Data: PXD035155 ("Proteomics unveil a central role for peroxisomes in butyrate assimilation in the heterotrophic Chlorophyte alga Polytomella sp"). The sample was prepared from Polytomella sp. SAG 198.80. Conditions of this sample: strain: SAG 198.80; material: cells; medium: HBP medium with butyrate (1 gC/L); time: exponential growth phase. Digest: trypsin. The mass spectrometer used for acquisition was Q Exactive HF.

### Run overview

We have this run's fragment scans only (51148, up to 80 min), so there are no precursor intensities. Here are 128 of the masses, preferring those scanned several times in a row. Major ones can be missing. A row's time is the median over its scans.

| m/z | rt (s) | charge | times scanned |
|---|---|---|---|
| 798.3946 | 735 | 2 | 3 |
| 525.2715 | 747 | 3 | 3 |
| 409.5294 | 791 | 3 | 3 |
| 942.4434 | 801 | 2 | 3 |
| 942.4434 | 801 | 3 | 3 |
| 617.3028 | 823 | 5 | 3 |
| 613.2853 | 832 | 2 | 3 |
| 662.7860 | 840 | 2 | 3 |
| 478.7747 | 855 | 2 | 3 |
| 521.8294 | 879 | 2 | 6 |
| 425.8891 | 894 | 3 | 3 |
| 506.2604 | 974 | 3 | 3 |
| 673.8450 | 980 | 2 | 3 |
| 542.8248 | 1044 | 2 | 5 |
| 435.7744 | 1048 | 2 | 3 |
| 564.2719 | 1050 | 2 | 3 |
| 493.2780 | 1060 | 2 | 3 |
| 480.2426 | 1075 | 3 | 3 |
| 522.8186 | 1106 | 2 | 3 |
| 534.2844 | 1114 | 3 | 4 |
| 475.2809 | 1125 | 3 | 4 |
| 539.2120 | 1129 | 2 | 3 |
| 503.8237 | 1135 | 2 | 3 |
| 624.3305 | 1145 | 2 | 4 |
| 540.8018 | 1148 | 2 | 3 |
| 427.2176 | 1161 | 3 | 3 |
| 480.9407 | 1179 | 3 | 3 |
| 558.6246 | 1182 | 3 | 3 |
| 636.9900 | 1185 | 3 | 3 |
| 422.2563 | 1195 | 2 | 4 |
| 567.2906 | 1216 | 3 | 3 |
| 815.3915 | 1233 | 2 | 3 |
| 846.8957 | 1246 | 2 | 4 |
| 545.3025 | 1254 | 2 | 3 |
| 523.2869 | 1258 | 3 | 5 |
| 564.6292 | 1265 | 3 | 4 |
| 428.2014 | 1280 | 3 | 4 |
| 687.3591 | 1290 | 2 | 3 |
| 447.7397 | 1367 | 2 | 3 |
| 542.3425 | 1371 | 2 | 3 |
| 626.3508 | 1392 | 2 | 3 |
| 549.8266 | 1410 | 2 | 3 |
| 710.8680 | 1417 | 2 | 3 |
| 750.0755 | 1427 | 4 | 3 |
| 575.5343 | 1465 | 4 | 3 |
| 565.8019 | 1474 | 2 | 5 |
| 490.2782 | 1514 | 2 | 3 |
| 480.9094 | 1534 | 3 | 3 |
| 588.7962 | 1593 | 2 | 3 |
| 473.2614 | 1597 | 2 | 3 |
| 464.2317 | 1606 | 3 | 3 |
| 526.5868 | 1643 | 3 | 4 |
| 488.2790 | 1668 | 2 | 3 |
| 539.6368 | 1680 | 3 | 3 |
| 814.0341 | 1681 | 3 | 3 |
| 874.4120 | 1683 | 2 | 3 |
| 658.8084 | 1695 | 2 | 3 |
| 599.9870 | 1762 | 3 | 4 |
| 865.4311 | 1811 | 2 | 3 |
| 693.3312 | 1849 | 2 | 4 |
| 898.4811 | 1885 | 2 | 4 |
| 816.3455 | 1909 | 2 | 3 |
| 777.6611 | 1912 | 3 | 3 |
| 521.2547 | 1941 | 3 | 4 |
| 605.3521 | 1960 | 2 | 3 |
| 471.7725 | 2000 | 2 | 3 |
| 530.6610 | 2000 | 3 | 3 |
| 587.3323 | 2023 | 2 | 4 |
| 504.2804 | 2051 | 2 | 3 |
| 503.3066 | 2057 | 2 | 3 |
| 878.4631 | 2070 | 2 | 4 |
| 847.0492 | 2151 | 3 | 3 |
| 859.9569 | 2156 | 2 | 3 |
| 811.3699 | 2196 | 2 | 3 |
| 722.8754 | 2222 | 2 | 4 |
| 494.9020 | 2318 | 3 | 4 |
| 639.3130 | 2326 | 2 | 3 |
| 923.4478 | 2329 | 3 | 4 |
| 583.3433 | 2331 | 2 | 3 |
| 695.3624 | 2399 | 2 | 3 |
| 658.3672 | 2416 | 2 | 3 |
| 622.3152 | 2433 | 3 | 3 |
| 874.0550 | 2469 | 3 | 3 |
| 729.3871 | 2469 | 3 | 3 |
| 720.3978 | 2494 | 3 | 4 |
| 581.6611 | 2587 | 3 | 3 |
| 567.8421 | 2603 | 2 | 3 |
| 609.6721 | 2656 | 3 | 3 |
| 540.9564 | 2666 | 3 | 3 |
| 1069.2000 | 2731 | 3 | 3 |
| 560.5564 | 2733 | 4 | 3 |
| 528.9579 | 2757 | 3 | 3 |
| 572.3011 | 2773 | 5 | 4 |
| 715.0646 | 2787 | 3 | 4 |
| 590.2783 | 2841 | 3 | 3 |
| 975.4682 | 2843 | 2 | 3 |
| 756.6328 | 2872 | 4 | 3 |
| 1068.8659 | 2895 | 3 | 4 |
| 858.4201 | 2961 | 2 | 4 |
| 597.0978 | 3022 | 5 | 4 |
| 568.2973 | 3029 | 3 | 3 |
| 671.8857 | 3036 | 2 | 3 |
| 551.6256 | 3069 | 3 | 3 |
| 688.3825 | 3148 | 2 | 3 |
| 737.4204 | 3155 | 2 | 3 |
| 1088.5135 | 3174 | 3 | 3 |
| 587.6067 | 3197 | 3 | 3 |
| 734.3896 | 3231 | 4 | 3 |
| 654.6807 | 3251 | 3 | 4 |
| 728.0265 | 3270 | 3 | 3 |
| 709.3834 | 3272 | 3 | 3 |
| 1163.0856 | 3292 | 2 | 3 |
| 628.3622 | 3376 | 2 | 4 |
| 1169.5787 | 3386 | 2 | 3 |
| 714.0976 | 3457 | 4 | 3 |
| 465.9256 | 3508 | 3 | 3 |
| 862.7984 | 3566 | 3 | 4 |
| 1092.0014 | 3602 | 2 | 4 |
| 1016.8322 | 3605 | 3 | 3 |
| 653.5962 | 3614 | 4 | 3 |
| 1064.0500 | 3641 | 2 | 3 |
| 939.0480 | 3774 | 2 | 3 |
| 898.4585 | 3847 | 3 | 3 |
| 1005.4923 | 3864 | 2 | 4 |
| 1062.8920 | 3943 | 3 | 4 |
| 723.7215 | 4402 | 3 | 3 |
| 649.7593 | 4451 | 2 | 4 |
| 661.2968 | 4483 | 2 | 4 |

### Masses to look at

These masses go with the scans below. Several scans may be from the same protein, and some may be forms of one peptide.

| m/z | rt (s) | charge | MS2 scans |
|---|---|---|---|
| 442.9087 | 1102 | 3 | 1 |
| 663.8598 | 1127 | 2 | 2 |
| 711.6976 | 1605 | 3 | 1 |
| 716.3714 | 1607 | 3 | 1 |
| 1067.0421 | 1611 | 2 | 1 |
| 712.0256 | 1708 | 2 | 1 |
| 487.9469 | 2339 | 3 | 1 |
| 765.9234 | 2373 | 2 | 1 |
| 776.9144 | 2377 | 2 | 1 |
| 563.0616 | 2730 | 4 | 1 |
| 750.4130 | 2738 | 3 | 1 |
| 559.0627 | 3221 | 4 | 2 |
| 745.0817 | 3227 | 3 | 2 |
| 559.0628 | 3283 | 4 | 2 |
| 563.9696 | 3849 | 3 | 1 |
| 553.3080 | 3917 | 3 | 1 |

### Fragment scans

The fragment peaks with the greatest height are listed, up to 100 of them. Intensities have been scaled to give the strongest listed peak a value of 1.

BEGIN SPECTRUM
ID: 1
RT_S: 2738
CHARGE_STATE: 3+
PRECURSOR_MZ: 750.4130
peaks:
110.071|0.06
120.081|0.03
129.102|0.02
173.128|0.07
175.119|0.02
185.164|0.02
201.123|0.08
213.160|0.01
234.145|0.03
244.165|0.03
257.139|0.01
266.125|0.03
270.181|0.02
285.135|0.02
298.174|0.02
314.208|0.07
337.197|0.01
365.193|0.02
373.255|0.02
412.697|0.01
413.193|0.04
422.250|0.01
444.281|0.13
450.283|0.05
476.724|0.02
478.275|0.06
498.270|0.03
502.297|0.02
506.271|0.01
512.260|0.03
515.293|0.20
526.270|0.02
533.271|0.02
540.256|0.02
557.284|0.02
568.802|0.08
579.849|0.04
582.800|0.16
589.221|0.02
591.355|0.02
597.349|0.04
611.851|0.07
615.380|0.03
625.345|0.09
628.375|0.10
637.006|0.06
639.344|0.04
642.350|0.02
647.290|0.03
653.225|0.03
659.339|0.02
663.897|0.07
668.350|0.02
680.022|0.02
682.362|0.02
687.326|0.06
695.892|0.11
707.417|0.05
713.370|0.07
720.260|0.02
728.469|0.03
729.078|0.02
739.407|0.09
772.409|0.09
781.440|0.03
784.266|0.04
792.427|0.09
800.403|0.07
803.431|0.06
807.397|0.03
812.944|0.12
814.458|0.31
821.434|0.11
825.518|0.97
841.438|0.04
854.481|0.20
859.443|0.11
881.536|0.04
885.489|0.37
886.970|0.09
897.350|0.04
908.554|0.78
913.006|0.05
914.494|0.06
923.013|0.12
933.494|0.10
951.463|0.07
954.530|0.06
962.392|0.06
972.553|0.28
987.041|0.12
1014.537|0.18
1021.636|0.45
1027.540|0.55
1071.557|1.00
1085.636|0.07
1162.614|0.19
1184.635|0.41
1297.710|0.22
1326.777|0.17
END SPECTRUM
Marked peaks: 175.119 -> y1 +R; 373.255 -> y3 +VV; 502.297 -> y4 +E; 615.380 -> y5 +L; 728.469 -> y6 +L; 825.518 -> y7 +P; 972.553 -> y8 +M[Oxidation]; 1085.636 -> y9 +I; 611.851 -> y10++ +H; 695.892 -> y12++ +PA; 739.407 -> y13++ +S; 812.944 -> y14++ +F; 213.160 -> b2 +LV; 270.181 -> b3 +G; 478.275 -> b5 +AH; 625.345 -> b6 +F; 772.409 -> b7 +F; 859.443 -> b8 +S; 1027.540 -> b10 +PA; 582.800 -> b11++ +H; 639.344 -> b12++ +I; 908.554 -> y8-CH4SO; 954.530 -> y8-H2O; 1021.636 -> y9-CH4SO; 579.849 -> y10-CH4SO++; 663.897 -> y12-CH4SO++; 707.417 -> y13-CH4SO++; 841.438 -> b8-H2O; 185.164 -> a2; 450.283 -> a5; 597.349 -> a6; 729.078 -> precursor-CH4SO+++; 266.125 -> internal-GAH; 365.193 -> internal-VGAH; 413.193 -> internal-GAHF; 110.071 -> imm. H; 120.081 -> imm. F
Proposed peptide: LVGAHFFSPAHIM[Oxidation]PLLEVVR
How sure: almost certain, 99%
Not ruled out: none in contention
Source protein: 3-hydroxyacyl-CoA dehydrogenase (PPAR00522_LOCUS4198, A0A7S0UTE4, Polytomella parva)
Likely interfering peptide: KDM[Oxidation]M[Oxidation]DMLEFAGLHGVKPMIETFPLSK (4+), giving 234.145 -> y2; 444.281 -> y4; 653.225 -> b5; 784.266 -> b6; 821.434 -> y7; 897.350 -> b7; 1162.614 -> y10

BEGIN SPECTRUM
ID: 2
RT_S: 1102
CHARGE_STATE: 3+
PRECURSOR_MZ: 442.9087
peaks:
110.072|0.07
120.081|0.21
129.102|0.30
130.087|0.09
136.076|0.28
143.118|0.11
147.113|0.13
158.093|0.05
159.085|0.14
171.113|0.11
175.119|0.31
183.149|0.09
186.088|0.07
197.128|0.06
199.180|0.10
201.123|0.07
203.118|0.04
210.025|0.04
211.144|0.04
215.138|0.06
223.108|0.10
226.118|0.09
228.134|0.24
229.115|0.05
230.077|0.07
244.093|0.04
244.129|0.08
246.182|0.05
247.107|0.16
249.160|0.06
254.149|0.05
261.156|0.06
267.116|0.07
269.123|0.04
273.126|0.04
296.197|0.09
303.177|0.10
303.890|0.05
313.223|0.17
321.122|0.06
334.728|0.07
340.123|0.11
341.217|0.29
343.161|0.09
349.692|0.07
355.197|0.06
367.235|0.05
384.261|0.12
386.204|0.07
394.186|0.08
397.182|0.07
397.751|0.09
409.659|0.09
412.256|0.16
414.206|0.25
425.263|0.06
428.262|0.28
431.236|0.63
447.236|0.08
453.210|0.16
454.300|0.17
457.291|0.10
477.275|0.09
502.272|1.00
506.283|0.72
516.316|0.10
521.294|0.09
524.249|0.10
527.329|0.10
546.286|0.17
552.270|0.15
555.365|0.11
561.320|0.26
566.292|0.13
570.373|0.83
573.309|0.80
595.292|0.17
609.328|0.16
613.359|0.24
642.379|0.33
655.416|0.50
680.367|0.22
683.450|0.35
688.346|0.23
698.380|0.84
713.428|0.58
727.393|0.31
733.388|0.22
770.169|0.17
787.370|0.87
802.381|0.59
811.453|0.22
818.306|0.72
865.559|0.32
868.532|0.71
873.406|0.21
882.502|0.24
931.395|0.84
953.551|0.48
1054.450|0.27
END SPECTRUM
Marked peaks: 175.119 -> y1 +R; 303.177 -> y2 +Q; 431.236 -> y3 +Q; 502.272 -> y4 +A; 573.309 -> y5 +A; 688.346 -> y6 +D; 802.381 -> y8 +GG; 873.406 -> y9 +A; 386.204 -> y12+++ +GLL; 171.113 -> b2 +IG; 228.134 -> b3 +G; 341.217 -> b4 +L; 454.300 -> b5 +L; 158.093 -> y1-NH3; 414.206 -> y3-NH3; 143.118 -> a2; 313.223 -> a4; 186.088 -> internal-AGG; 230.077 -> internal-GGD; 244.093 -> internal-GDA
Proposed peptide: IGGLLAGGDAAQQR
How sure: almost certain, 99%
Not ruled out: none in contention
Source protein: 3-hydroxyacyl-CoA dehydrogenase (PPAR00522_LOCUS4198, A0A7S0UTE4, Polytomella parva)

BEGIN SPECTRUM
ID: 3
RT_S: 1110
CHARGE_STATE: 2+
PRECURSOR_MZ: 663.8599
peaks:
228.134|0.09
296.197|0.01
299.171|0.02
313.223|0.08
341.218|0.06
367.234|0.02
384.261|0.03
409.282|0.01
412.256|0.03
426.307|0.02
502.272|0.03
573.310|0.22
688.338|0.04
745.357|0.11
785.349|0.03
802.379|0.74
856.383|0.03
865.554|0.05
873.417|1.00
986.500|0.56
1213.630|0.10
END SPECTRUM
Same neutral mass as scan 2, at another charge and at about the same time. Recurring here: that scan's b3, b4, y4, y5, y6, y8 and y9.
Marked peaks: 502.272 -> y4; 573.310 -> y5 +A; 688.338 -> y6 +D; 745.357 -> y7 +G; 802.379 -> y8 +G; 873.417 -> y9 +A; 986.500 -> y10 +L; 1213.630 -> y13 +GGL; 228.134 -> b3 +IGG; 341.218 -> b4 +L; 785.349 -> y8-NH3; 856.383 -> y9-NH3; 313.223 -> a4; 299.171 -> internal-LAGG
Proposed peptide: IGGLLAGGDAAQQR
How sure: almost certain, 99%
Not ruled out: none in contention
Source protein: 3-hydroxyacyl-CoA dehydrogenase (PPAR00522_LOCUS4198, A0A7S0UTE4, Polytomella parva)

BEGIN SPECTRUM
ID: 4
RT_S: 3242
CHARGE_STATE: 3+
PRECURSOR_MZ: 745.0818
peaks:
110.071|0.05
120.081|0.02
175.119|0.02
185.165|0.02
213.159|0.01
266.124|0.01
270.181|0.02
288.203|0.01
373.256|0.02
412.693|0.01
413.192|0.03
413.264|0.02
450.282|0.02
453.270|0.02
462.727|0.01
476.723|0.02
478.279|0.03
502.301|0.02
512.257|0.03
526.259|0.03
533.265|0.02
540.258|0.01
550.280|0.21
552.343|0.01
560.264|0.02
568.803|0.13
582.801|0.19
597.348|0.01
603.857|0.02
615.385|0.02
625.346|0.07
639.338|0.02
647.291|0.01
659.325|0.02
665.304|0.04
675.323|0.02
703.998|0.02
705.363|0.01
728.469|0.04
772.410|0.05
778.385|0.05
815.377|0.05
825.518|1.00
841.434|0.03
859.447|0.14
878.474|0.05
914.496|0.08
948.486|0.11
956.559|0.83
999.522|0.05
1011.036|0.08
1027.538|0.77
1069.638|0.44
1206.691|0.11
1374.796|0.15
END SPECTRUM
Compared with scan 1, the neutral mass is about 15.99 Da lighter. Recurring here: scan 1's b11++, b12++, y1, y3, y4, y5, y6 and y7. Moved by the same mass, divided by the ion's charge: that scan's y8 to 956.559, y9 to 1069.638, y10++ to 603.857.
Marked peaks: 175.119 -> y1 +R; 373.256 -> y3 +VV; 502.301 -> y4 +E; 615.385 -> y5 +L; 728.469 -> y6 +L; 825.518 -> y7 +P; 413.264 -> y7++; 956.559 -> y8 +M; 1069.638 -> y9 +I; 1206.691 -> y10 +H; 603.857 -> y10++; 1374.796 -> y12 +PA; 878.474 -> y15++ +FFS; 1011.036 -> y18++ +GAH; 213.159 -> b2 +LV; 270.181 -> b3 +G; 478.279 -> b5 +AH; 625.346 -> b6 +F; 772.410 -> b7 +F; 859.447 -> b8 +S; 1027.538 -> b10 +PA; 582.801 -> b11++ +H; 639.338 -> b12++ +I; 841.434 -> b8-H2O; 185.165 -> a2; 450.282 -> a5; 597.348 -> a6; 266.124 -> internal-GAH; 413.192 -> internal-GAHF; 453.270 -> internal-PLLE; 550.280 -> internal-PAHIM; 552.343 -> internal-PLLEV; 110.071 -> imm. H; 120.081 -> imm. F
Proposed peptide: LVGAHFFSPAHIMPLLEVVR
How sure: almost certain, 99%
Not ruled out: none in contention
Source protein: 3-hydroxyacyl-CoA dehydrogenase (PPAR00522_LOCUS4198, A0A7S0UTE4, Polytomella parva)

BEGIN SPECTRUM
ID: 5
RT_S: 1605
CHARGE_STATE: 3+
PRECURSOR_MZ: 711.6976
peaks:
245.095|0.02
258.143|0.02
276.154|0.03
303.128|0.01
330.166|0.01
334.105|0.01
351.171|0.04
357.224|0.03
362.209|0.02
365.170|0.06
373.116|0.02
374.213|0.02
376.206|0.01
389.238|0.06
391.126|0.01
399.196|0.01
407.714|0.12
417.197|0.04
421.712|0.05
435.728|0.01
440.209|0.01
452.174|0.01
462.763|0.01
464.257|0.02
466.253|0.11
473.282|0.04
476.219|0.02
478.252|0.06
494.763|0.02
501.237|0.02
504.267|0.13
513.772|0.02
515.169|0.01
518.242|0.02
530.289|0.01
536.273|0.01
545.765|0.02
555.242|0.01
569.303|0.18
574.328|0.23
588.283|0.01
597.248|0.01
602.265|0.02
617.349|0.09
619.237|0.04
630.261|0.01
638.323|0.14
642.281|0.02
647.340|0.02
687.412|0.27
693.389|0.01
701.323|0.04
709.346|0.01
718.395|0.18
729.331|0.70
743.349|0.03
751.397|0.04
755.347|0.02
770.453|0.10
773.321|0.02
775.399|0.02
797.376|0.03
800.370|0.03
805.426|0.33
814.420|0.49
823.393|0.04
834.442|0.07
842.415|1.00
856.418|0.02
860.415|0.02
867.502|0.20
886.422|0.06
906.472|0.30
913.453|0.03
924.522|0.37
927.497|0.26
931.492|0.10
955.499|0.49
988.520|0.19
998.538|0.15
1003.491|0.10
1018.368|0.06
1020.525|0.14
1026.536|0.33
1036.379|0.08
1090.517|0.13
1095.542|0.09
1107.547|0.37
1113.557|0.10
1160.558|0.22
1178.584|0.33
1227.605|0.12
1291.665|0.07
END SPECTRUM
Marked peaks: 276.154 -> y2 +EK; 389.238 -> y3 +I; 504.267 -> y4 +D; 617.349 -> y5 +I; 718.395 -> y6 +T; 805.426 -> y7 +S; 906.472 -> y8 +T; 1020.525 -> y9 +N; 1107.547 -> y10 +S; 1178.584 -> y11 +A; 1291.665 -> y12 +L; 357.224 -> b3 +VTR; 569.303 -> b5 +PD; 729.331 -> b6 +C[Carbamidomethyl]; 365.170 -> b6++; 842.415 -> b7 +I; 421.712 -> b7++; 955.499 -> b8 +L; 478.252 -> b8++; 1026.536 -> b9 +A; 513.772 -> b9++; 1113.557 -> b10 +S; 1227.605 -> b11 +N; 258.143 -> y2-H2O; 1003.491 -> y9-NH3; 1090.517 -> y10-NH3; 545.765 -> y10-NH3++; 814.420 -> a7; 998.538 -> a9; 303.128 -> internal-SNT; 330.166 -> internal-TID; 373.116 -> internal-PDC[Carbamidomethyl]; 417.197 -> internal-STID
Proposed peptide: VTRPDC[Carbamidomethyl]ILASNTSTIDIEK
How sure: almost certain, 99%
Not ruled out: none in contention
Source protein: 3-hydroxyacyl-CoA dehydrogenase (PPAR00522_LOCUS4198, A0A7S0UTE4, Polytomella parva)

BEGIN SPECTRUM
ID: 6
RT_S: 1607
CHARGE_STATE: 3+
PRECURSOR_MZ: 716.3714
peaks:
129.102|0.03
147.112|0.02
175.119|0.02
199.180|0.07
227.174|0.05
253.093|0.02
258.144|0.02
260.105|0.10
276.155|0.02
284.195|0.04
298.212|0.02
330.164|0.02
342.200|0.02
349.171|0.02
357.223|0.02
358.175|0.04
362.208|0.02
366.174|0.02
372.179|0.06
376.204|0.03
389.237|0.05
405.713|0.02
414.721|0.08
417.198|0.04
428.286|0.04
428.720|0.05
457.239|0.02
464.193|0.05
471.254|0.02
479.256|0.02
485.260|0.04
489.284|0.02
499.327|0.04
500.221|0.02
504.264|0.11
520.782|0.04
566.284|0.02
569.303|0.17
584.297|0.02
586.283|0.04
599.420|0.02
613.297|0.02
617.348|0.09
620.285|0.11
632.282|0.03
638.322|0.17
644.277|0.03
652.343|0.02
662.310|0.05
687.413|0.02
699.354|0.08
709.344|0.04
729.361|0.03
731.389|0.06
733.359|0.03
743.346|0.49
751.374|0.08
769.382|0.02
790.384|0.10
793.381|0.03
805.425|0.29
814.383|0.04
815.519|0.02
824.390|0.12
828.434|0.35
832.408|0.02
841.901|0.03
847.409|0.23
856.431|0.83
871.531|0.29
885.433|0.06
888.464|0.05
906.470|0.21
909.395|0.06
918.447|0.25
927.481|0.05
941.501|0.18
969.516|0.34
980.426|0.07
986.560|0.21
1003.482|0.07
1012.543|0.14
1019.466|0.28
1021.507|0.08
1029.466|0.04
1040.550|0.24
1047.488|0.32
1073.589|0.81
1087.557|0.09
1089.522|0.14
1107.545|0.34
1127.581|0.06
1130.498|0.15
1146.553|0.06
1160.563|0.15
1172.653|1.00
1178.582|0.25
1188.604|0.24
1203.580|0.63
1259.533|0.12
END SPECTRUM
Compared with scan 5, this peptide measures about 14.02 Da heavier. Recurring here: that scan's y2, y3, y4, y5, y7, y8, y10 and y11. Moved by the same mass, divided by the ion's charge: that scan's b6 to 743.346, b6++ to 372.179, b7 to 856.431, b7++ to 428.720, b8 to 969.516.
Marked peaks: 147.112 -> y1 +K; 276.155 -> y2 +E; 389.237 -> y3 +I; 504.264 -> y4 +D; 617.348 -> y5 +I; 805.425 -> y7 +ST; 906.470 -> y8 +T; 1107.545 -> y10 +SN; 1178.582 -> y11 +A; 847.409 -> y15++; 357.223 -> b3 +VTR; 569.303 -> b5 +PD; 743.346 -> b6 +C[Propionamide]; 372.179 -> b6++; 856.431 -> b7 +I; 428.720 -> b7++; 969.516 -> b8 +L; 485.260 -> b8++; 1040.550 -> b9 +A; 520.782 -> b9++; 1127.581 -> b10 +S; 129.102 -> y1-H2O; 258.144 -> y2-H2O; 888.464 -> y8-H2O; 1003.482 -> y9-NH3; 1160.563 -> y11-H2O; 828.434 -> a7; 298.212 -> internal-ILA; 330.164 -> internal-TID; 342.200 -> internal-IDI; 417.198 -> internal-STID; 613.297 -> internal-PDC[Propionamide]IL
Proposed peptide: VTRPDC[Propionamide]ILASNTSTIDIEK
How sure: highly likely, 90%
Not ruled out: none in contention
Source protein: 3-hydroxyacyl-CoA dehydrogenase (PPAR00522_LOCUS4198, A0A7S0UTE4, Polytomella parva)

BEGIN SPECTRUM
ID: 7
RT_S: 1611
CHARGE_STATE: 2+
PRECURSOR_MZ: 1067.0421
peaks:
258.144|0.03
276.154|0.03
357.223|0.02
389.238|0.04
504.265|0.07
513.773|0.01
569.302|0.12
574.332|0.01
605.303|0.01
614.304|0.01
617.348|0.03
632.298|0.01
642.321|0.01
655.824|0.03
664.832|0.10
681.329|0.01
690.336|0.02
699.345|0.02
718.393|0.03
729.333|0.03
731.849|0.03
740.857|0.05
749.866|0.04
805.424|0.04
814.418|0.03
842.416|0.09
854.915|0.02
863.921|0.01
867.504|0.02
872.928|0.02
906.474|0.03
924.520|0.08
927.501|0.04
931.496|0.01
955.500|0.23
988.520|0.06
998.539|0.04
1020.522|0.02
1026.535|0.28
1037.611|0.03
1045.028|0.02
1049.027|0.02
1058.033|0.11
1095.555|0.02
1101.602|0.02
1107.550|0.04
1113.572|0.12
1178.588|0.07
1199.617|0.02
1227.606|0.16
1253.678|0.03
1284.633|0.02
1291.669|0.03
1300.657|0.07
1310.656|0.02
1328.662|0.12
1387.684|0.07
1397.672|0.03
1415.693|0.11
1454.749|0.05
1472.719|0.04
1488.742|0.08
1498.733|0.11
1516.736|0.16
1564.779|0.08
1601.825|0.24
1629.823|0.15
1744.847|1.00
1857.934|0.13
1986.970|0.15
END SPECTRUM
Same neutral mass as scan 5, at another charge and at about the same time. The peaks in common include scan 5's y5, y6, y7, y8, y9, y10, y11 and y12.
Marked peaks: 276.154 -> y2 +EK; 389.238 -> y3 +I; 504.265 -> y4 +D; 617.348 -> y5 +I; 718.393 -> y6 +T; 805.424 -> y7 +S; 906.474 -> y8 +T; 1020.522 -> y9 +N; 1107.550 -> y10 +S; 1178.588 -> y11 +A; 1291.669 -> y12 +L; 1564.779 -> y14 +C[Carbamidomethyl]I; 357.223 -> b3 +VTR; 569.302 -> b5 +PD; 729.333 -> b6 +C[Carbamidomethyl]; 842.416 -> b7 +I; 955.500 -> b8 +L; 1026.535 -> b9 +A; 513.773 -> b9++; 1113.572 -> b10 +S; 1227.606 -> b11 +N; 614.304 -> b11++; 1328.662 -> b12 +T; 664.832 -> b12++; 1415.693 -> b13 +S; 1516.736 -> b14 +T; 1629.823 -> b15 +I; 1744.847 -> b16 +D; 872.928 -> b16++; 1857.934 -> b17 +I; 1986.970 -> b18 +E; 258.144 -> y2-H2O; 1095.555 -> b10-H2O; 605.303 -> b11-H2O++; 1310.656 -> b12-H2O; 655.824 -> b12-H2O++; 1397.672 -> b13-H2O; 699.345 -> b13-H2O++; 1498.733 -> b14-H2O; 749.866 -> b14-H2O++; 863.921 -> b16-H2O++; 814.418 -> a7; 927.501 -> a8; 998.539 -> a9; 1199.617 -> a11; 1300.657 -> a12; 1488.742 -> a14; 1601.825 -> a15; 1058.033 -> precursor-H2O++
Proposed peptide: VTRPDC[Carbamidomethyl]ILASNTSTIDIEK
How sure: almost certain, 99%
Not ruled out: none in contention
Source protein: 3-hydroxyacyl-CoA dehydrogenase (PPAR00522_LOCUS4198, A0A7S0UTE4, Polytomella parva)

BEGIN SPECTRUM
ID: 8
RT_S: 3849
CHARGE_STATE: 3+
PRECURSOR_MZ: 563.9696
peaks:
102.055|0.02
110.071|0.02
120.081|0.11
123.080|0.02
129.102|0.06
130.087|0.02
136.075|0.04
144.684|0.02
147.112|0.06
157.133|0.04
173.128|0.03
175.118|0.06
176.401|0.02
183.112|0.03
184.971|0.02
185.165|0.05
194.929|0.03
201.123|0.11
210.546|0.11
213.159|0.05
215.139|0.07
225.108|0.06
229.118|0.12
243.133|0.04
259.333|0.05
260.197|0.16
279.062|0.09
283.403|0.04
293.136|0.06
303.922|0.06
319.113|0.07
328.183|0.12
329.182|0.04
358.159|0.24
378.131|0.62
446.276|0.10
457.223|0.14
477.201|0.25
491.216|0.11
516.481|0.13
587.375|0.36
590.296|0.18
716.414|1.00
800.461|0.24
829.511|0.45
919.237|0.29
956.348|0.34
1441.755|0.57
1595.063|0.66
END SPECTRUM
Marked peaks: 147.112 -> y1 +K; 260.197 -> y2 +L; 587.375 -> y5 +DLV; 716.414 -> y6 +E; 829.511 -> y7 +L; 378.131 -> b3 +VDM[Dioxidation]; 477.201 -> b4 +V; 129.102 -> y1-H2O; 130.087 -> y1-NH3; 185.165 -> internal-VI-CO; 201.123 -> internal-DL-CO; 213.159 -> internal-VI; 215.139 -> internal-IE-CO; 229.118 -> internal-DL; 243.133 -> internal-IE; 279.062 -> internal-DM[Dioxidation]; 328.183 -> internal-DLV; 358.159 -> internal-LED; 491.216 -> internal-DM[Dioxidation]VI; 102.055 -> imm. E
Proposed peptide: VDM[Dioxidation]VIEAALEDLVLK
How sure: highly likely, 85%
Not ruled out: none in contention
Source protein: 3-hydroxyacyl-CoA dehydrogenase (PPAR00522_LOCUS4198, A0A7S0UTE4, Polytomella parva)

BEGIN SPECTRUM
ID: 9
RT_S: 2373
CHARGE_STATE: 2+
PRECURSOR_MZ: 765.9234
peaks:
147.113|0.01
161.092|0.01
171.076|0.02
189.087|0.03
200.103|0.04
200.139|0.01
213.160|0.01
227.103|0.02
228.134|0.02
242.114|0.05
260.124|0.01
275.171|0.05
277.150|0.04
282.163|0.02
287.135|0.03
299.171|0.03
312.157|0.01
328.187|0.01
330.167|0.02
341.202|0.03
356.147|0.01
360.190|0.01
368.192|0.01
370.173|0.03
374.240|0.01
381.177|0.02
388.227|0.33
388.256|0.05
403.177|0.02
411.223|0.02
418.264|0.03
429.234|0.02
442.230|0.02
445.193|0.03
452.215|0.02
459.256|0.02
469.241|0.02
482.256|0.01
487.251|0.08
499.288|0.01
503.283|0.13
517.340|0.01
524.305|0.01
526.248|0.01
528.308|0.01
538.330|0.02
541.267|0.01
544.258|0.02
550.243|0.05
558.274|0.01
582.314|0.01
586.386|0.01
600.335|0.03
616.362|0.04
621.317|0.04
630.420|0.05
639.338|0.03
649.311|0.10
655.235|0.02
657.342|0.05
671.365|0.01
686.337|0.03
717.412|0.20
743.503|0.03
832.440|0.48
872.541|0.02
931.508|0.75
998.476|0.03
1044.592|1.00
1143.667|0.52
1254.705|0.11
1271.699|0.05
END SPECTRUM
Marked peaks: 147.113 -> y1 +K; 275.171 -> y3 +GA; 388.256 -> y4 +L; 503.283 -> y5 +D; 616.362 -> y6 +I; 717.412 -> y7 +T; 832.440 -> y8 +D; 931.508 -> y9 +V; 1044.592 -> y10 +L; 1143.667 -> y11 +V; 189.087 -> b2 +TS; 260.124 -> b3 +A; 487.251 -> b5 +QV; 600.335 -> b6 +L; 200.139 -> y2-H2O; 1254.705 -> y12-NH3; 171.076 -> b2-H2O; 242.114 -> b3-H2O; 370.173 -> b4-H2O; 469.241 -> b5-H2O; 161.092 -> a2; 459.256 -> a5; 200.103 -> internal-AQ; 213.160 -> internal-VL; 228.134 -> internal-QV; 287.135 -> internal-SAQ; 299.171 -> internal-AQV; 312.157 -> internal-DTI-H2O; 328.187 -> internal-LVD; 330.167 -> internal-DTI; 429.234 -> internal-LVDT; 445.193 -> internal-DTID
Proposed peptide: TSAQVLVDTIDLGAK
How sure: almost certain, 99%
Not ruled out: none in contention
Source protein: 3-hydroxyacyl-CoA dehydrogenase (PPAR00522_LOCUS4198, A0A7S0UTE4, Polytomella parva)

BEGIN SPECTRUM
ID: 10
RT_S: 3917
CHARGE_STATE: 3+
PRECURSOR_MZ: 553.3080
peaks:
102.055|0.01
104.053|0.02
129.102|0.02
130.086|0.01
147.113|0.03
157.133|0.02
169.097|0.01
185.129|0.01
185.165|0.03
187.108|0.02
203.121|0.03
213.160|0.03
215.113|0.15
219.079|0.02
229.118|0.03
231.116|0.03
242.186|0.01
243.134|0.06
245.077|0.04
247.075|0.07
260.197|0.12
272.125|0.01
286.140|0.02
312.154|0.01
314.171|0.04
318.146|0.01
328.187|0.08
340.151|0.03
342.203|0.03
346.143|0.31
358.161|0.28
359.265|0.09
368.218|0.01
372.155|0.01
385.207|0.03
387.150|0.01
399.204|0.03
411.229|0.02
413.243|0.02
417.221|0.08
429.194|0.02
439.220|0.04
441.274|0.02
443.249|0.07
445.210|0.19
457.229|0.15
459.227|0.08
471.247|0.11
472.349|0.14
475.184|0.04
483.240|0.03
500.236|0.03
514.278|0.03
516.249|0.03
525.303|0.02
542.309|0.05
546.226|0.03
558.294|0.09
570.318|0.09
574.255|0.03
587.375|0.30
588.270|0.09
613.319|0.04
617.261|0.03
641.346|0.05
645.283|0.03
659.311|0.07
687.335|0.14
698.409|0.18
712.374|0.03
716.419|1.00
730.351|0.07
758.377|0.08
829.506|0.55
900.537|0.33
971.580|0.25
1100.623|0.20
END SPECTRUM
Against scan 8, the neutral mass is about 31.98 Da lighter. Shared peaks include scan 8's y1, y2, y5, y6 and y7. Moved by the same mass: that scan's b3 to 346.143, b4 to 445.210.
Marked peaks: 147.113 -> y1 +K; 260.197 -> y2 +L; 359.265 -> y3 +V; 472.349 -> y4 +L; 587.375 -> y5 +D; 716.419 -> y6 +E; 829.506 -> y7 +L; 900.537 -> y8 +A; 971.580 -> y9 +A; 1100.623 -> y10 +E; 346.143 -> b3 +VDM; 445.210 -> b4 +V; 558.294 -> b5 +I; 687.335 -> b6 +E; 758.377 -> b7 +A; 129.102 -> y1-H2O; 130.086 -> y1-NH3; 242.186 -> y2-H2O; 698.409 -> y6-H2O; 187.108 -> a2; 318.146 -> a3; 157.133 -> internal-AL-CO; 185.129 -> internal-AL; 185.165 -> internal-VI-CO; 203.121 -> internal-MV-CO; 213.160 -> internal-VI; 219.079 -> internal-DM-CO; 229.118 -> internal-DL; 231.116 -> internal-MV; 243.134 -> internal-IE; 245.077 -> internal-ED; 247.075 -> internal-DM; 272.125 -> internal-EAA; 314.171 -> internal-IEA; 328.187 -> internal-DLV; 340.151 -> internal-LED-H2O; 342.203 -> internal-VIE; 358.161 -> internal-LED; 385.207 -> internal-IEAA; 457.229 -> internal-EDLV; 459.227 -> internal-DMVI; 471.247 -> internal-LEDL; 102.055 -> imm. E; 104.053 -> imm. M
Proposed peptide: VDMVIEAALEDLVLK
How sure: almost certain, 99%
Not ruled out: none in contention
Source protein: 3-hydroxyacyl-CoA dehydrogenase (PPAR00522_LOCUS4198, A0A7S0UTE4, Polytomella parva)

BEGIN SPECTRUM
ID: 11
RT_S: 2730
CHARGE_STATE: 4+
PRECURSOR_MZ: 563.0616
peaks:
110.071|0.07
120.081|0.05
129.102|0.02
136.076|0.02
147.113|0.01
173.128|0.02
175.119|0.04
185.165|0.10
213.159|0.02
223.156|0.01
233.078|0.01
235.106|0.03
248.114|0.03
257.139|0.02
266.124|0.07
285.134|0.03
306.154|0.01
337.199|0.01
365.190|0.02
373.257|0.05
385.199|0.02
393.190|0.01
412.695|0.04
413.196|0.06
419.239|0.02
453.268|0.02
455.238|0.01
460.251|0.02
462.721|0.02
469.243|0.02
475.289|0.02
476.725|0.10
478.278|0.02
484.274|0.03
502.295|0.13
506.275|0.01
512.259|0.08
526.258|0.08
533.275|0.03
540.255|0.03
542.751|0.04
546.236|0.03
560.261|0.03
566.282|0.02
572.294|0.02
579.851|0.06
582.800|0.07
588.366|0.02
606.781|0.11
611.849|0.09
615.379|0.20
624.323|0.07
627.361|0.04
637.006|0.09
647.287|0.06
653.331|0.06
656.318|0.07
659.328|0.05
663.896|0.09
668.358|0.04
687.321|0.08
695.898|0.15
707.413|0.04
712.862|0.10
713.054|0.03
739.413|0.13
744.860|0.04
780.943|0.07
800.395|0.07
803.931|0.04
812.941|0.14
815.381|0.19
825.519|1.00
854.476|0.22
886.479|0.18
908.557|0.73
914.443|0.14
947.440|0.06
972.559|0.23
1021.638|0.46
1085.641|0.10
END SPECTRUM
Same neutral mass as scan 1, at another charge and at about the same time. Recurring here: scan 1's y5, y7, y8, y9, y10++, y12++, y13++ and y14++.
Marked peaks: 175.119 -> y1 +R; 373.257 -> y3 +VV; 502.295 -> y4 +E; 615.379 -> y5 +L; 825.519 -> y7 +PL; 972.559 -> y8 +M[Oxidation]; 1085.641 -> y9 +I; 611.849 -> y10++ +H; 695.898 -> y12++ +PA; 739.413 -> y13++ +S; 812.941 -> y14++ +F; 886.479 -> y15++ +F; 637.006 -> y16+++ +H; 213.159 -> b2 +LV; 478.278 -> b5 +GAH; 582.800 -> b11++; 712.862 -> b13++ +IM[Oxidation]; 908.557 -> y8-CH4SO; 1021.638 -> y9-CH4SO; 579.851 -> y10-CH4SO++; 663.896 -> y12-CH4SO++; 707.413 -> y13-CH4SO++; 780.943 -> y14-CH4SO++; 803.931 -> y14-H2O++; 854.476 -> y15-CH4SO++; 185.165 -> a2; 235.106 -> internal-FS; 257.139 -> internal-HF-CO; 266.124 -> internal-GAH; 285.134 -> internal-HF; 306.154 -> internal-PAH; 365.190 -> internal-VGAH; 393.190 -> internal-SPAH; 413.196 -> internal-GAHF; 419.239 -> internal-PAHI; 453.268 -> internal-PLLE; 110.071 -> imm. H; 120.081 -> imm. F
Proposed peptide: LVGAHFFSPAHIM[Oxidation]PLLEVVR
How sure: almost certain, 99%
Not ruled out: none in contention
Source protein: 3-hydroxyacyl-CoA dehydrogenase (PPAR00522_LOCUS4198, A0A7S0UTE4, Polytomella parva)

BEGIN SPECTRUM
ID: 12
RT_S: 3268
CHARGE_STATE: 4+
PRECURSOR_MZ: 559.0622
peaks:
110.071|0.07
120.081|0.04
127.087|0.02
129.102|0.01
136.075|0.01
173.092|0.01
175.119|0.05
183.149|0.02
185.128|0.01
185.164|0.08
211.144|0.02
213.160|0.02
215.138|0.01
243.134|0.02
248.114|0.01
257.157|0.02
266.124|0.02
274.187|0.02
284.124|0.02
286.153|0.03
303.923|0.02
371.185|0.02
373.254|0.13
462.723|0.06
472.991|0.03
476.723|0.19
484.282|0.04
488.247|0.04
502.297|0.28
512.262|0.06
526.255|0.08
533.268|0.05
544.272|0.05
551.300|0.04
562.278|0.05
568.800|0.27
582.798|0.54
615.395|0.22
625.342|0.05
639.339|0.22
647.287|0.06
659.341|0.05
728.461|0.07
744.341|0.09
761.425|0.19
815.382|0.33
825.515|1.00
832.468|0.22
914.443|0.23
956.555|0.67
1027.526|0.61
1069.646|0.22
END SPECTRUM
The same neutral mass as scan 4, in a different charge state and at about the same time. Shared peaks include that scan's b12++, y1, y3, y4, y6, y7, y8 and y9.
Marked peaks: 175.119 -> y1 +R; 274.187 -> y2 +V; 373.254 -> y3 +V; 502.297 -> y4 +E; 728.461 -> y6 +LL; 825.515 -> y7 +P; 956.555 -> y8 +M; 1069.646 -> y9 +I; 213.160 -> b2 +LV; 625.342 -> b6; 1027.526 -> b10; 582.798 -> b11++ +H; 639.339 -> b12++ +I; 257.157 -> y2-NH3; 484.282 -> y4-H2O; 185.164 -> a2; 183.149 -> internal-PL-CO; 211.144 -> internal-PL; 215.138 -> internal-LE-CO; 243.134 -> internal-LE; 266.124 -> internal-GAH; 110.071 -> imm. H; 120.081 -> imm. F
Proposed peptide: LVGAHFFSPAHIMPLLEVVR
How sure: almost certain, 99%
Not ruled out: none in contention
Source protein: 3-hydroxyacyl-CoA dehydrogenase (PPAR00522_LOCUS4198, A0A7S0UTE4, Polytomella parva)

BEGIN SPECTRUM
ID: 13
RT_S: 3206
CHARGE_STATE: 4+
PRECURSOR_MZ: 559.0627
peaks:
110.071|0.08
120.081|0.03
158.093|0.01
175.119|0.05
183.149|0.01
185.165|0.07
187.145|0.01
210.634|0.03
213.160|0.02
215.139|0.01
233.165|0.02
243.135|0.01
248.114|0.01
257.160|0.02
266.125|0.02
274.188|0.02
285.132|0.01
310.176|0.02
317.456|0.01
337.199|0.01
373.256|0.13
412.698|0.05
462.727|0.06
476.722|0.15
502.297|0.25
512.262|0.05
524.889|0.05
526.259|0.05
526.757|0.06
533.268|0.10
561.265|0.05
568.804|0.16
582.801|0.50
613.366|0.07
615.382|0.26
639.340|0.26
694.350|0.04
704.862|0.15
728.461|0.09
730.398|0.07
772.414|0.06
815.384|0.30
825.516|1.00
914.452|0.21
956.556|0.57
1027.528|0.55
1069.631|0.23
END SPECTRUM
The same neutral mass as scan 4, at another charge. Recurring here: scan 4's y1, y3, y4, y5, y6, y7, y8 and y9.
Marked peaks: 175.119 -> y1 +R; 274.188 -> y2 +V; 373.256 -> y3 +V; 502.297 -> y4 +E; 615.382 -> y5 +L; 728.461 -> y6 +L; 825.516 -> y7 +P; 956.556 -> y8 +M; 1069.631 -> y9 +I; 213.160 -> b2 +LV; 772.414 -> b7; 1027.528 -> b10 +SPA; 582.801 -> b11++ +H; 639.340 -> b12++ +I; 704.862 -> b13++ +M; 158.093 -> y1-NH3; 257.160 -> y2-NH3; 243.135 -> y4-NH3++; 185.165 -> a2; 266.125 -> internal-GAH; 285.132 -> internal-HF; 110.071 -> imm. H; 120.081 -> imm. F
Proposed peptide: LVGAHFFSPAHIMPLLEVVR
How sure: almost certain, 99%
Not ruled out: none in contention
Source protein: 3-hydroxyacyl-CoA dehydrogenase (PPAR00522_LOCUS4198, A0A7S0UTE4, Polytomella parva)

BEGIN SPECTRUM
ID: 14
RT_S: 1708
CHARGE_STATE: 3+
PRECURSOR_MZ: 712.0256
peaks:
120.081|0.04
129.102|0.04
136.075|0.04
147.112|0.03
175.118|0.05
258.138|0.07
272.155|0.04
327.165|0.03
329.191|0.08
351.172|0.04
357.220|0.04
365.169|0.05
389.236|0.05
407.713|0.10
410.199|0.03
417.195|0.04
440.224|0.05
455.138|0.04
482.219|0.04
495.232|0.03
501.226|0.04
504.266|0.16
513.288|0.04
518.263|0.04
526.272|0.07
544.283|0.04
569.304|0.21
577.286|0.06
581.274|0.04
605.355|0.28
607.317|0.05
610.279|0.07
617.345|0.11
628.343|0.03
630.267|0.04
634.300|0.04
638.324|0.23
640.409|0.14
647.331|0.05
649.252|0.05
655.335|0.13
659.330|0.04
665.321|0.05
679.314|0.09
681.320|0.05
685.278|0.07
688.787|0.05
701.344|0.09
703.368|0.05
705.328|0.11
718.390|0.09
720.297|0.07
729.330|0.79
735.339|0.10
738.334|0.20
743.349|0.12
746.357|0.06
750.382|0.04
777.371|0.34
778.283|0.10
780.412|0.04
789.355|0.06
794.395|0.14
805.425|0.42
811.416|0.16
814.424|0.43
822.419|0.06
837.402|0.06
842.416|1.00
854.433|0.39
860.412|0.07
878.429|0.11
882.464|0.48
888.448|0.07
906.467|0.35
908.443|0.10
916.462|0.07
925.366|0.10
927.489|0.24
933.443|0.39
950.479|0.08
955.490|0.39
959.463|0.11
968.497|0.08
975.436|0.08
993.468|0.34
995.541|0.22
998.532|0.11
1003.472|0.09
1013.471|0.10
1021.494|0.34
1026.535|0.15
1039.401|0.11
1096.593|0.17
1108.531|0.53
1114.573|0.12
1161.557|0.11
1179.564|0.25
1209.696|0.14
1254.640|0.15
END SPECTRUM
Relative to scan 5, the neutral mass is about 0.98 Da heavier. Shared peaks include that scan's b8, b9, y3, y4, y5, y6, y7 and y8. Moved by the same mass: scan 5's y9 to 1021.494, y10 to 1108.531, y11 to 1179.564.
Marked peaks: 147.112 -> y1 +K; 389.236 -> y3 +IE; 504.266 -> y4 +D; 617.345 -> y5 +I; 718.390 -> y6 +T; 805.425 -> y7 +S; 906.467 -> y8 +T; 1021.494 -> y9 +N[Deamidated]; 1108.531 -> y10 +S; 1179.564 -> y11 +A; 703.368 -> y13++ +IL; 357.220 -> b3 +VTR; 569.304 -> b5 +PD; 729.330 -> b6 +C[Carbamidomethyl]; 365.169 -> b6++; 842.416 -> b7 +I; 955.490 -> b8 +L; 1026.535 -> b9 +A; 665.321 -> b12++ +SN[Deamidated]T; 129.102 -> y1-H2O; 258.138 -> y2-H2O; 888.448 -> y8-H2O; 1003.472 -> y9-H2O; 1161.557 -> y11-H2O; 581.274 -> y11-H2O++; 638.324 -> y12-NH3++; 998.532 -> a9; 417.195 -> internal-STID
Proposed peptide: VTRPDC[Carbamidomethyl]ILASN[Deamidated]TSTIDIEK
How sure: almost certain, 99%
Not ruled out: none in contention
Source protein: 3-hydroxyacyl-CoA dehydrogenase (PPAR00522_LOCUS4198, A0A7S0UTE4, Polytomella parva)

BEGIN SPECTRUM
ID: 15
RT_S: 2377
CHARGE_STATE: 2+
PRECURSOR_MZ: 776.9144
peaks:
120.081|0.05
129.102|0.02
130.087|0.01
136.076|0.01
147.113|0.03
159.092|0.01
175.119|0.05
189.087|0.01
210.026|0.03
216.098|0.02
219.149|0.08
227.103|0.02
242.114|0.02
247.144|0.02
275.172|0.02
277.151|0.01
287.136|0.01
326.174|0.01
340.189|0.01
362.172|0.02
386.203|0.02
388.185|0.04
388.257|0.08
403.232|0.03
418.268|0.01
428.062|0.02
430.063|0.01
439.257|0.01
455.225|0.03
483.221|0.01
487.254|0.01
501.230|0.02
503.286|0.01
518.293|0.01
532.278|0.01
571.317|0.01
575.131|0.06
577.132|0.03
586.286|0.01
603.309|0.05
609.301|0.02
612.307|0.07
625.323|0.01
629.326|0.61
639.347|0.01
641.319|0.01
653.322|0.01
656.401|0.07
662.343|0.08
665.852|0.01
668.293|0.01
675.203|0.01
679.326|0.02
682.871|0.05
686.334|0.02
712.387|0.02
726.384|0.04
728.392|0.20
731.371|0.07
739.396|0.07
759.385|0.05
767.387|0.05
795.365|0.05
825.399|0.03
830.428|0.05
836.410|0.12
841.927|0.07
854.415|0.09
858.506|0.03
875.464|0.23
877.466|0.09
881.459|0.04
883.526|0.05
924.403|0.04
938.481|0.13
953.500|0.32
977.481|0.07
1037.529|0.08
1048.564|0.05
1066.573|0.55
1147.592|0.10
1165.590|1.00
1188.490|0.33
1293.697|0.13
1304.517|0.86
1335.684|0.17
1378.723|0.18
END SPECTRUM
Against scan 9, this peptide measures about 21.98 Da heavier. The peaks in common include that scan's b2, b5, y1, y3, y4 and y5. Moved by the same mass: scan 9's y8 to 854.415, y9 to 953.500, y10 to 1066.573.
Marked peaks: 147.113 -> y1 +K; 275.172 -> y3 +GA; 388.257 -> y4 +L; 503.286 -> y5 +D; 854.415 -> y8 +D[Cation:Na]TI; 953.500 -> y9 +V; 1066.573 -> y10 +L; 1293.697 -> y12 +QV; 682.871 -> y13++ +A; 726.384 -> y14++ +S; 189.087 -> b2 +TS; 388.185 -> b4 +AQ; 487.254 -> b5 +V; 836.410 -> b8 +LVD[Cation:Na]; 1165.590 -> b11 +TID; 1335.684 -> b13 +LG; 129.102 -> y1-H2O; 130.087 -> y1-NH3; 1048.564 -> y10-H2O; 242.114 -> b3-H2O; 287.136 -> internal-SAQ; 386.203 -> internal-SAQV
Proposed peptide: TSAQVLVDTIDLGAK and a sodium ion in place of a proton (+21.982 Da), position not fixed by the fragments
How sure: highly likely, 90%
Not ruled out: none in contention
Source protein: 3-hydroxyacyl-CoA dehydrogenase (PPAR00522_LOCUS4198, A0A7S0UTE4, Polytomella parva)

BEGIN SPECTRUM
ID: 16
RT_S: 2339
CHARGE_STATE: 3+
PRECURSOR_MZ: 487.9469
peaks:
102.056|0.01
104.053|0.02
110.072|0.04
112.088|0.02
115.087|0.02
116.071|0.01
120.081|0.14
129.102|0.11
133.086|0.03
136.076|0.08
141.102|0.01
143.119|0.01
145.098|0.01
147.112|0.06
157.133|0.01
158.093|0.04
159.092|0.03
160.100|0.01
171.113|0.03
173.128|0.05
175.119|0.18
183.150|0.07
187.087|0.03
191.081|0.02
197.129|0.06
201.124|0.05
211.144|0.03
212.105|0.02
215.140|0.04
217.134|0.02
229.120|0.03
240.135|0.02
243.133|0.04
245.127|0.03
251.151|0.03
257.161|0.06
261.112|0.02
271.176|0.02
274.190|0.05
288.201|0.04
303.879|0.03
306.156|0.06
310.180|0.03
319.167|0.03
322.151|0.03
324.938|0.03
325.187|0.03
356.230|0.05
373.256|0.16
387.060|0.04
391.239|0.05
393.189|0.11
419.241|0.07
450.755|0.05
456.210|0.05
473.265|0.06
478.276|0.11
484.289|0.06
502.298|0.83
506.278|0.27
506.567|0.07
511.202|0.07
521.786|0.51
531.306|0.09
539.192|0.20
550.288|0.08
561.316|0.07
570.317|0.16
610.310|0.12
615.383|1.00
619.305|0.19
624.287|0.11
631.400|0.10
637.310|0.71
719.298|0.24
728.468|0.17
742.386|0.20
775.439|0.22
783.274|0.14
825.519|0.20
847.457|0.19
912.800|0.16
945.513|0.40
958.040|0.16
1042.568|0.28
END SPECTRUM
Relative to scan 12, the neutral mass is about 771.40 Da lighter. Recurring here: scan 12's y1, y2, y3, y4, y6 and y7.
Marked peaks: 175.119 -> y1 +R; 274.190 -> y2 +V; 373.256 -> y3 +V; 502.298 -> y4 +E; 615.383 -> y5 +L; 728.468 -> y6 +L; 825.519 -> y7 +P; 393.189 -> b4; 506.278 -> b5 +I; 637.310 -> b6 +M; 847.457 -> b8 +PL; 158.093 -> y1-NH3; 257.161 -> y2-NH3; 356.230 -> y3-NH3; 484.289 -> y4-H2O; 619.305 -> b6-H2O; 478.276 -> a5; 183.150 -> internal-PL-CO; 201.124 -> internal-EV-CO; 211.144 -> internal-PL; 215.140 -> internal-LE-CO; 229.120 -> internal-EV; 243.133 -> internal-LE; 251.151 -> internal-HI; 306.156 -> internal-PAH; 419.241 -> internal-PAHI; 102.056 -> imm. E; 104.053 -> imm. M; 110.072 -> imm. H; 112.088 -> imm. R-NH3
Proposed peptide: SPAHIMPLLEVVR
How sure: almost certain, 99%
Not ruled out: none in contention
Source protein: 3-hydroxyacyl-CoA dehydrogenase (PPAR00522_LOCUS4198, A0A7S0UTE4, Polytomella parva)

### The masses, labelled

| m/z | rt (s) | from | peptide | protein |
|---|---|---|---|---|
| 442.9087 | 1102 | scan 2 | IGGLLAGGDAAQQR | 3-hydroxyacyl-CoA dehydrogenase (A0A7S0UTE4) |
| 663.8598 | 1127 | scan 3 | IGGLLAGGDAAQQR | 3-hydroxyacyl-CoA dehydrogenase (A0A7S0UTE4) |
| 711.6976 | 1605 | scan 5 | VTRPDC[Carbamidomethyl]ILASNTSTIDIEK | 3-hydroxyacyl-CoA dehydrogenase (A0A7S0UTE4) |
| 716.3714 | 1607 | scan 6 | VTRPDC[Propionamide]ILASNTSTIDIEK | 3-hydroxyacyl-CoA dehydrogenase (A0A7S0UTE4) |
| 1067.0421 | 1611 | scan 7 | VTRPDC[Carbamidomethyl]ILASNTSTIDIEK | 3-hydroxyacyl-CoA dehydrogenase (A0A7S0UTE4) |
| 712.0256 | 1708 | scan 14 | VTRPDC[Carbamidomethyl]ILASN[Deamidated]TSTIDIEK | 3-hydroxyacyl-CoA dehydrogenase (A0A7S0UTE4) |
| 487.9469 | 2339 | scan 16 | SPAHIMPLLEVVR | 3-hydroxyacyl-CoA dehydrogenase (A0A7S0UTE4) |
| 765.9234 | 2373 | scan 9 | TSAQVLVDTIDLGAK | 3-hydroxyacyl-CoA dehydrogenase (A0A7S0UTE4) |
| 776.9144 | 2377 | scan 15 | TSAQVLVDTIDLGAK and a sodium ion in place of a proton (+21.982 Da), position not fixed by the fragments | 3-hydroxyacyl-CoA dehydrogenase (A0A7S0UTE4) |
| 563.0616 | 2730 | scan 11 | LVGAHFFSPAHIM[Oxidation]PLLEVVR | 3-hydroxyacyl-CoA dehydrogenase (A0A7S0UTE4) |
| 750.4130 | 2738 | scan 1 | LVGAHFFSPAHIM[Oxidation]PLLEVVR | 3-hydroxyacyl-CoA dehydrogenase (A0A7S0UTE4) |
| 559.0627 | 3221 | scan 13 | LVGAHFFSPAHIMPLLEVVR | 3-hydroxyacyl-CoA dehydrogenase (A0A7S0UTE4) |
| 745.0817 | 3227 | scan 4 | LVGAHFFSPAHIMPLLEVVR | 3-hydroxyacyl-CoA dehydrogenase (A0A7S0UTE4) |
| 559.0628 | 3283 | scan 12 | LVGAHFFSPAHIMPLLEVVR | 3-hydroxyacyl-CoA dehydrogenase (A0A7S0UTE4) |
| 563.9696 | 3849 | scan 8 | VDM[Dioxidation]VIEAALEDLVLK | 3-hydroxyacyl-CoA dehydrogenase (A0A7S0UTE4) |
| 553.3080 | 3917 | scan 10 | VDMVIEAALEDLVLK | 3-hydroxyacyl-CoA dehydrogenase (A0A7S0UTE4) |

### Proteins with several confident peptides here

- Scans 1, 2, 3, 4, 5, 6, 7, 8, 9, 10, 11, 12, 13, 14, 15 and 16: 6 peptides of 3-hydroxyacyl-CoA dehydrogenase (PPAR00522_LOCUS4198, A0A7S0UTE4, Polytomella parva). These scans cover residues 387-401, 411-463 and 467-481 of its 747 residues.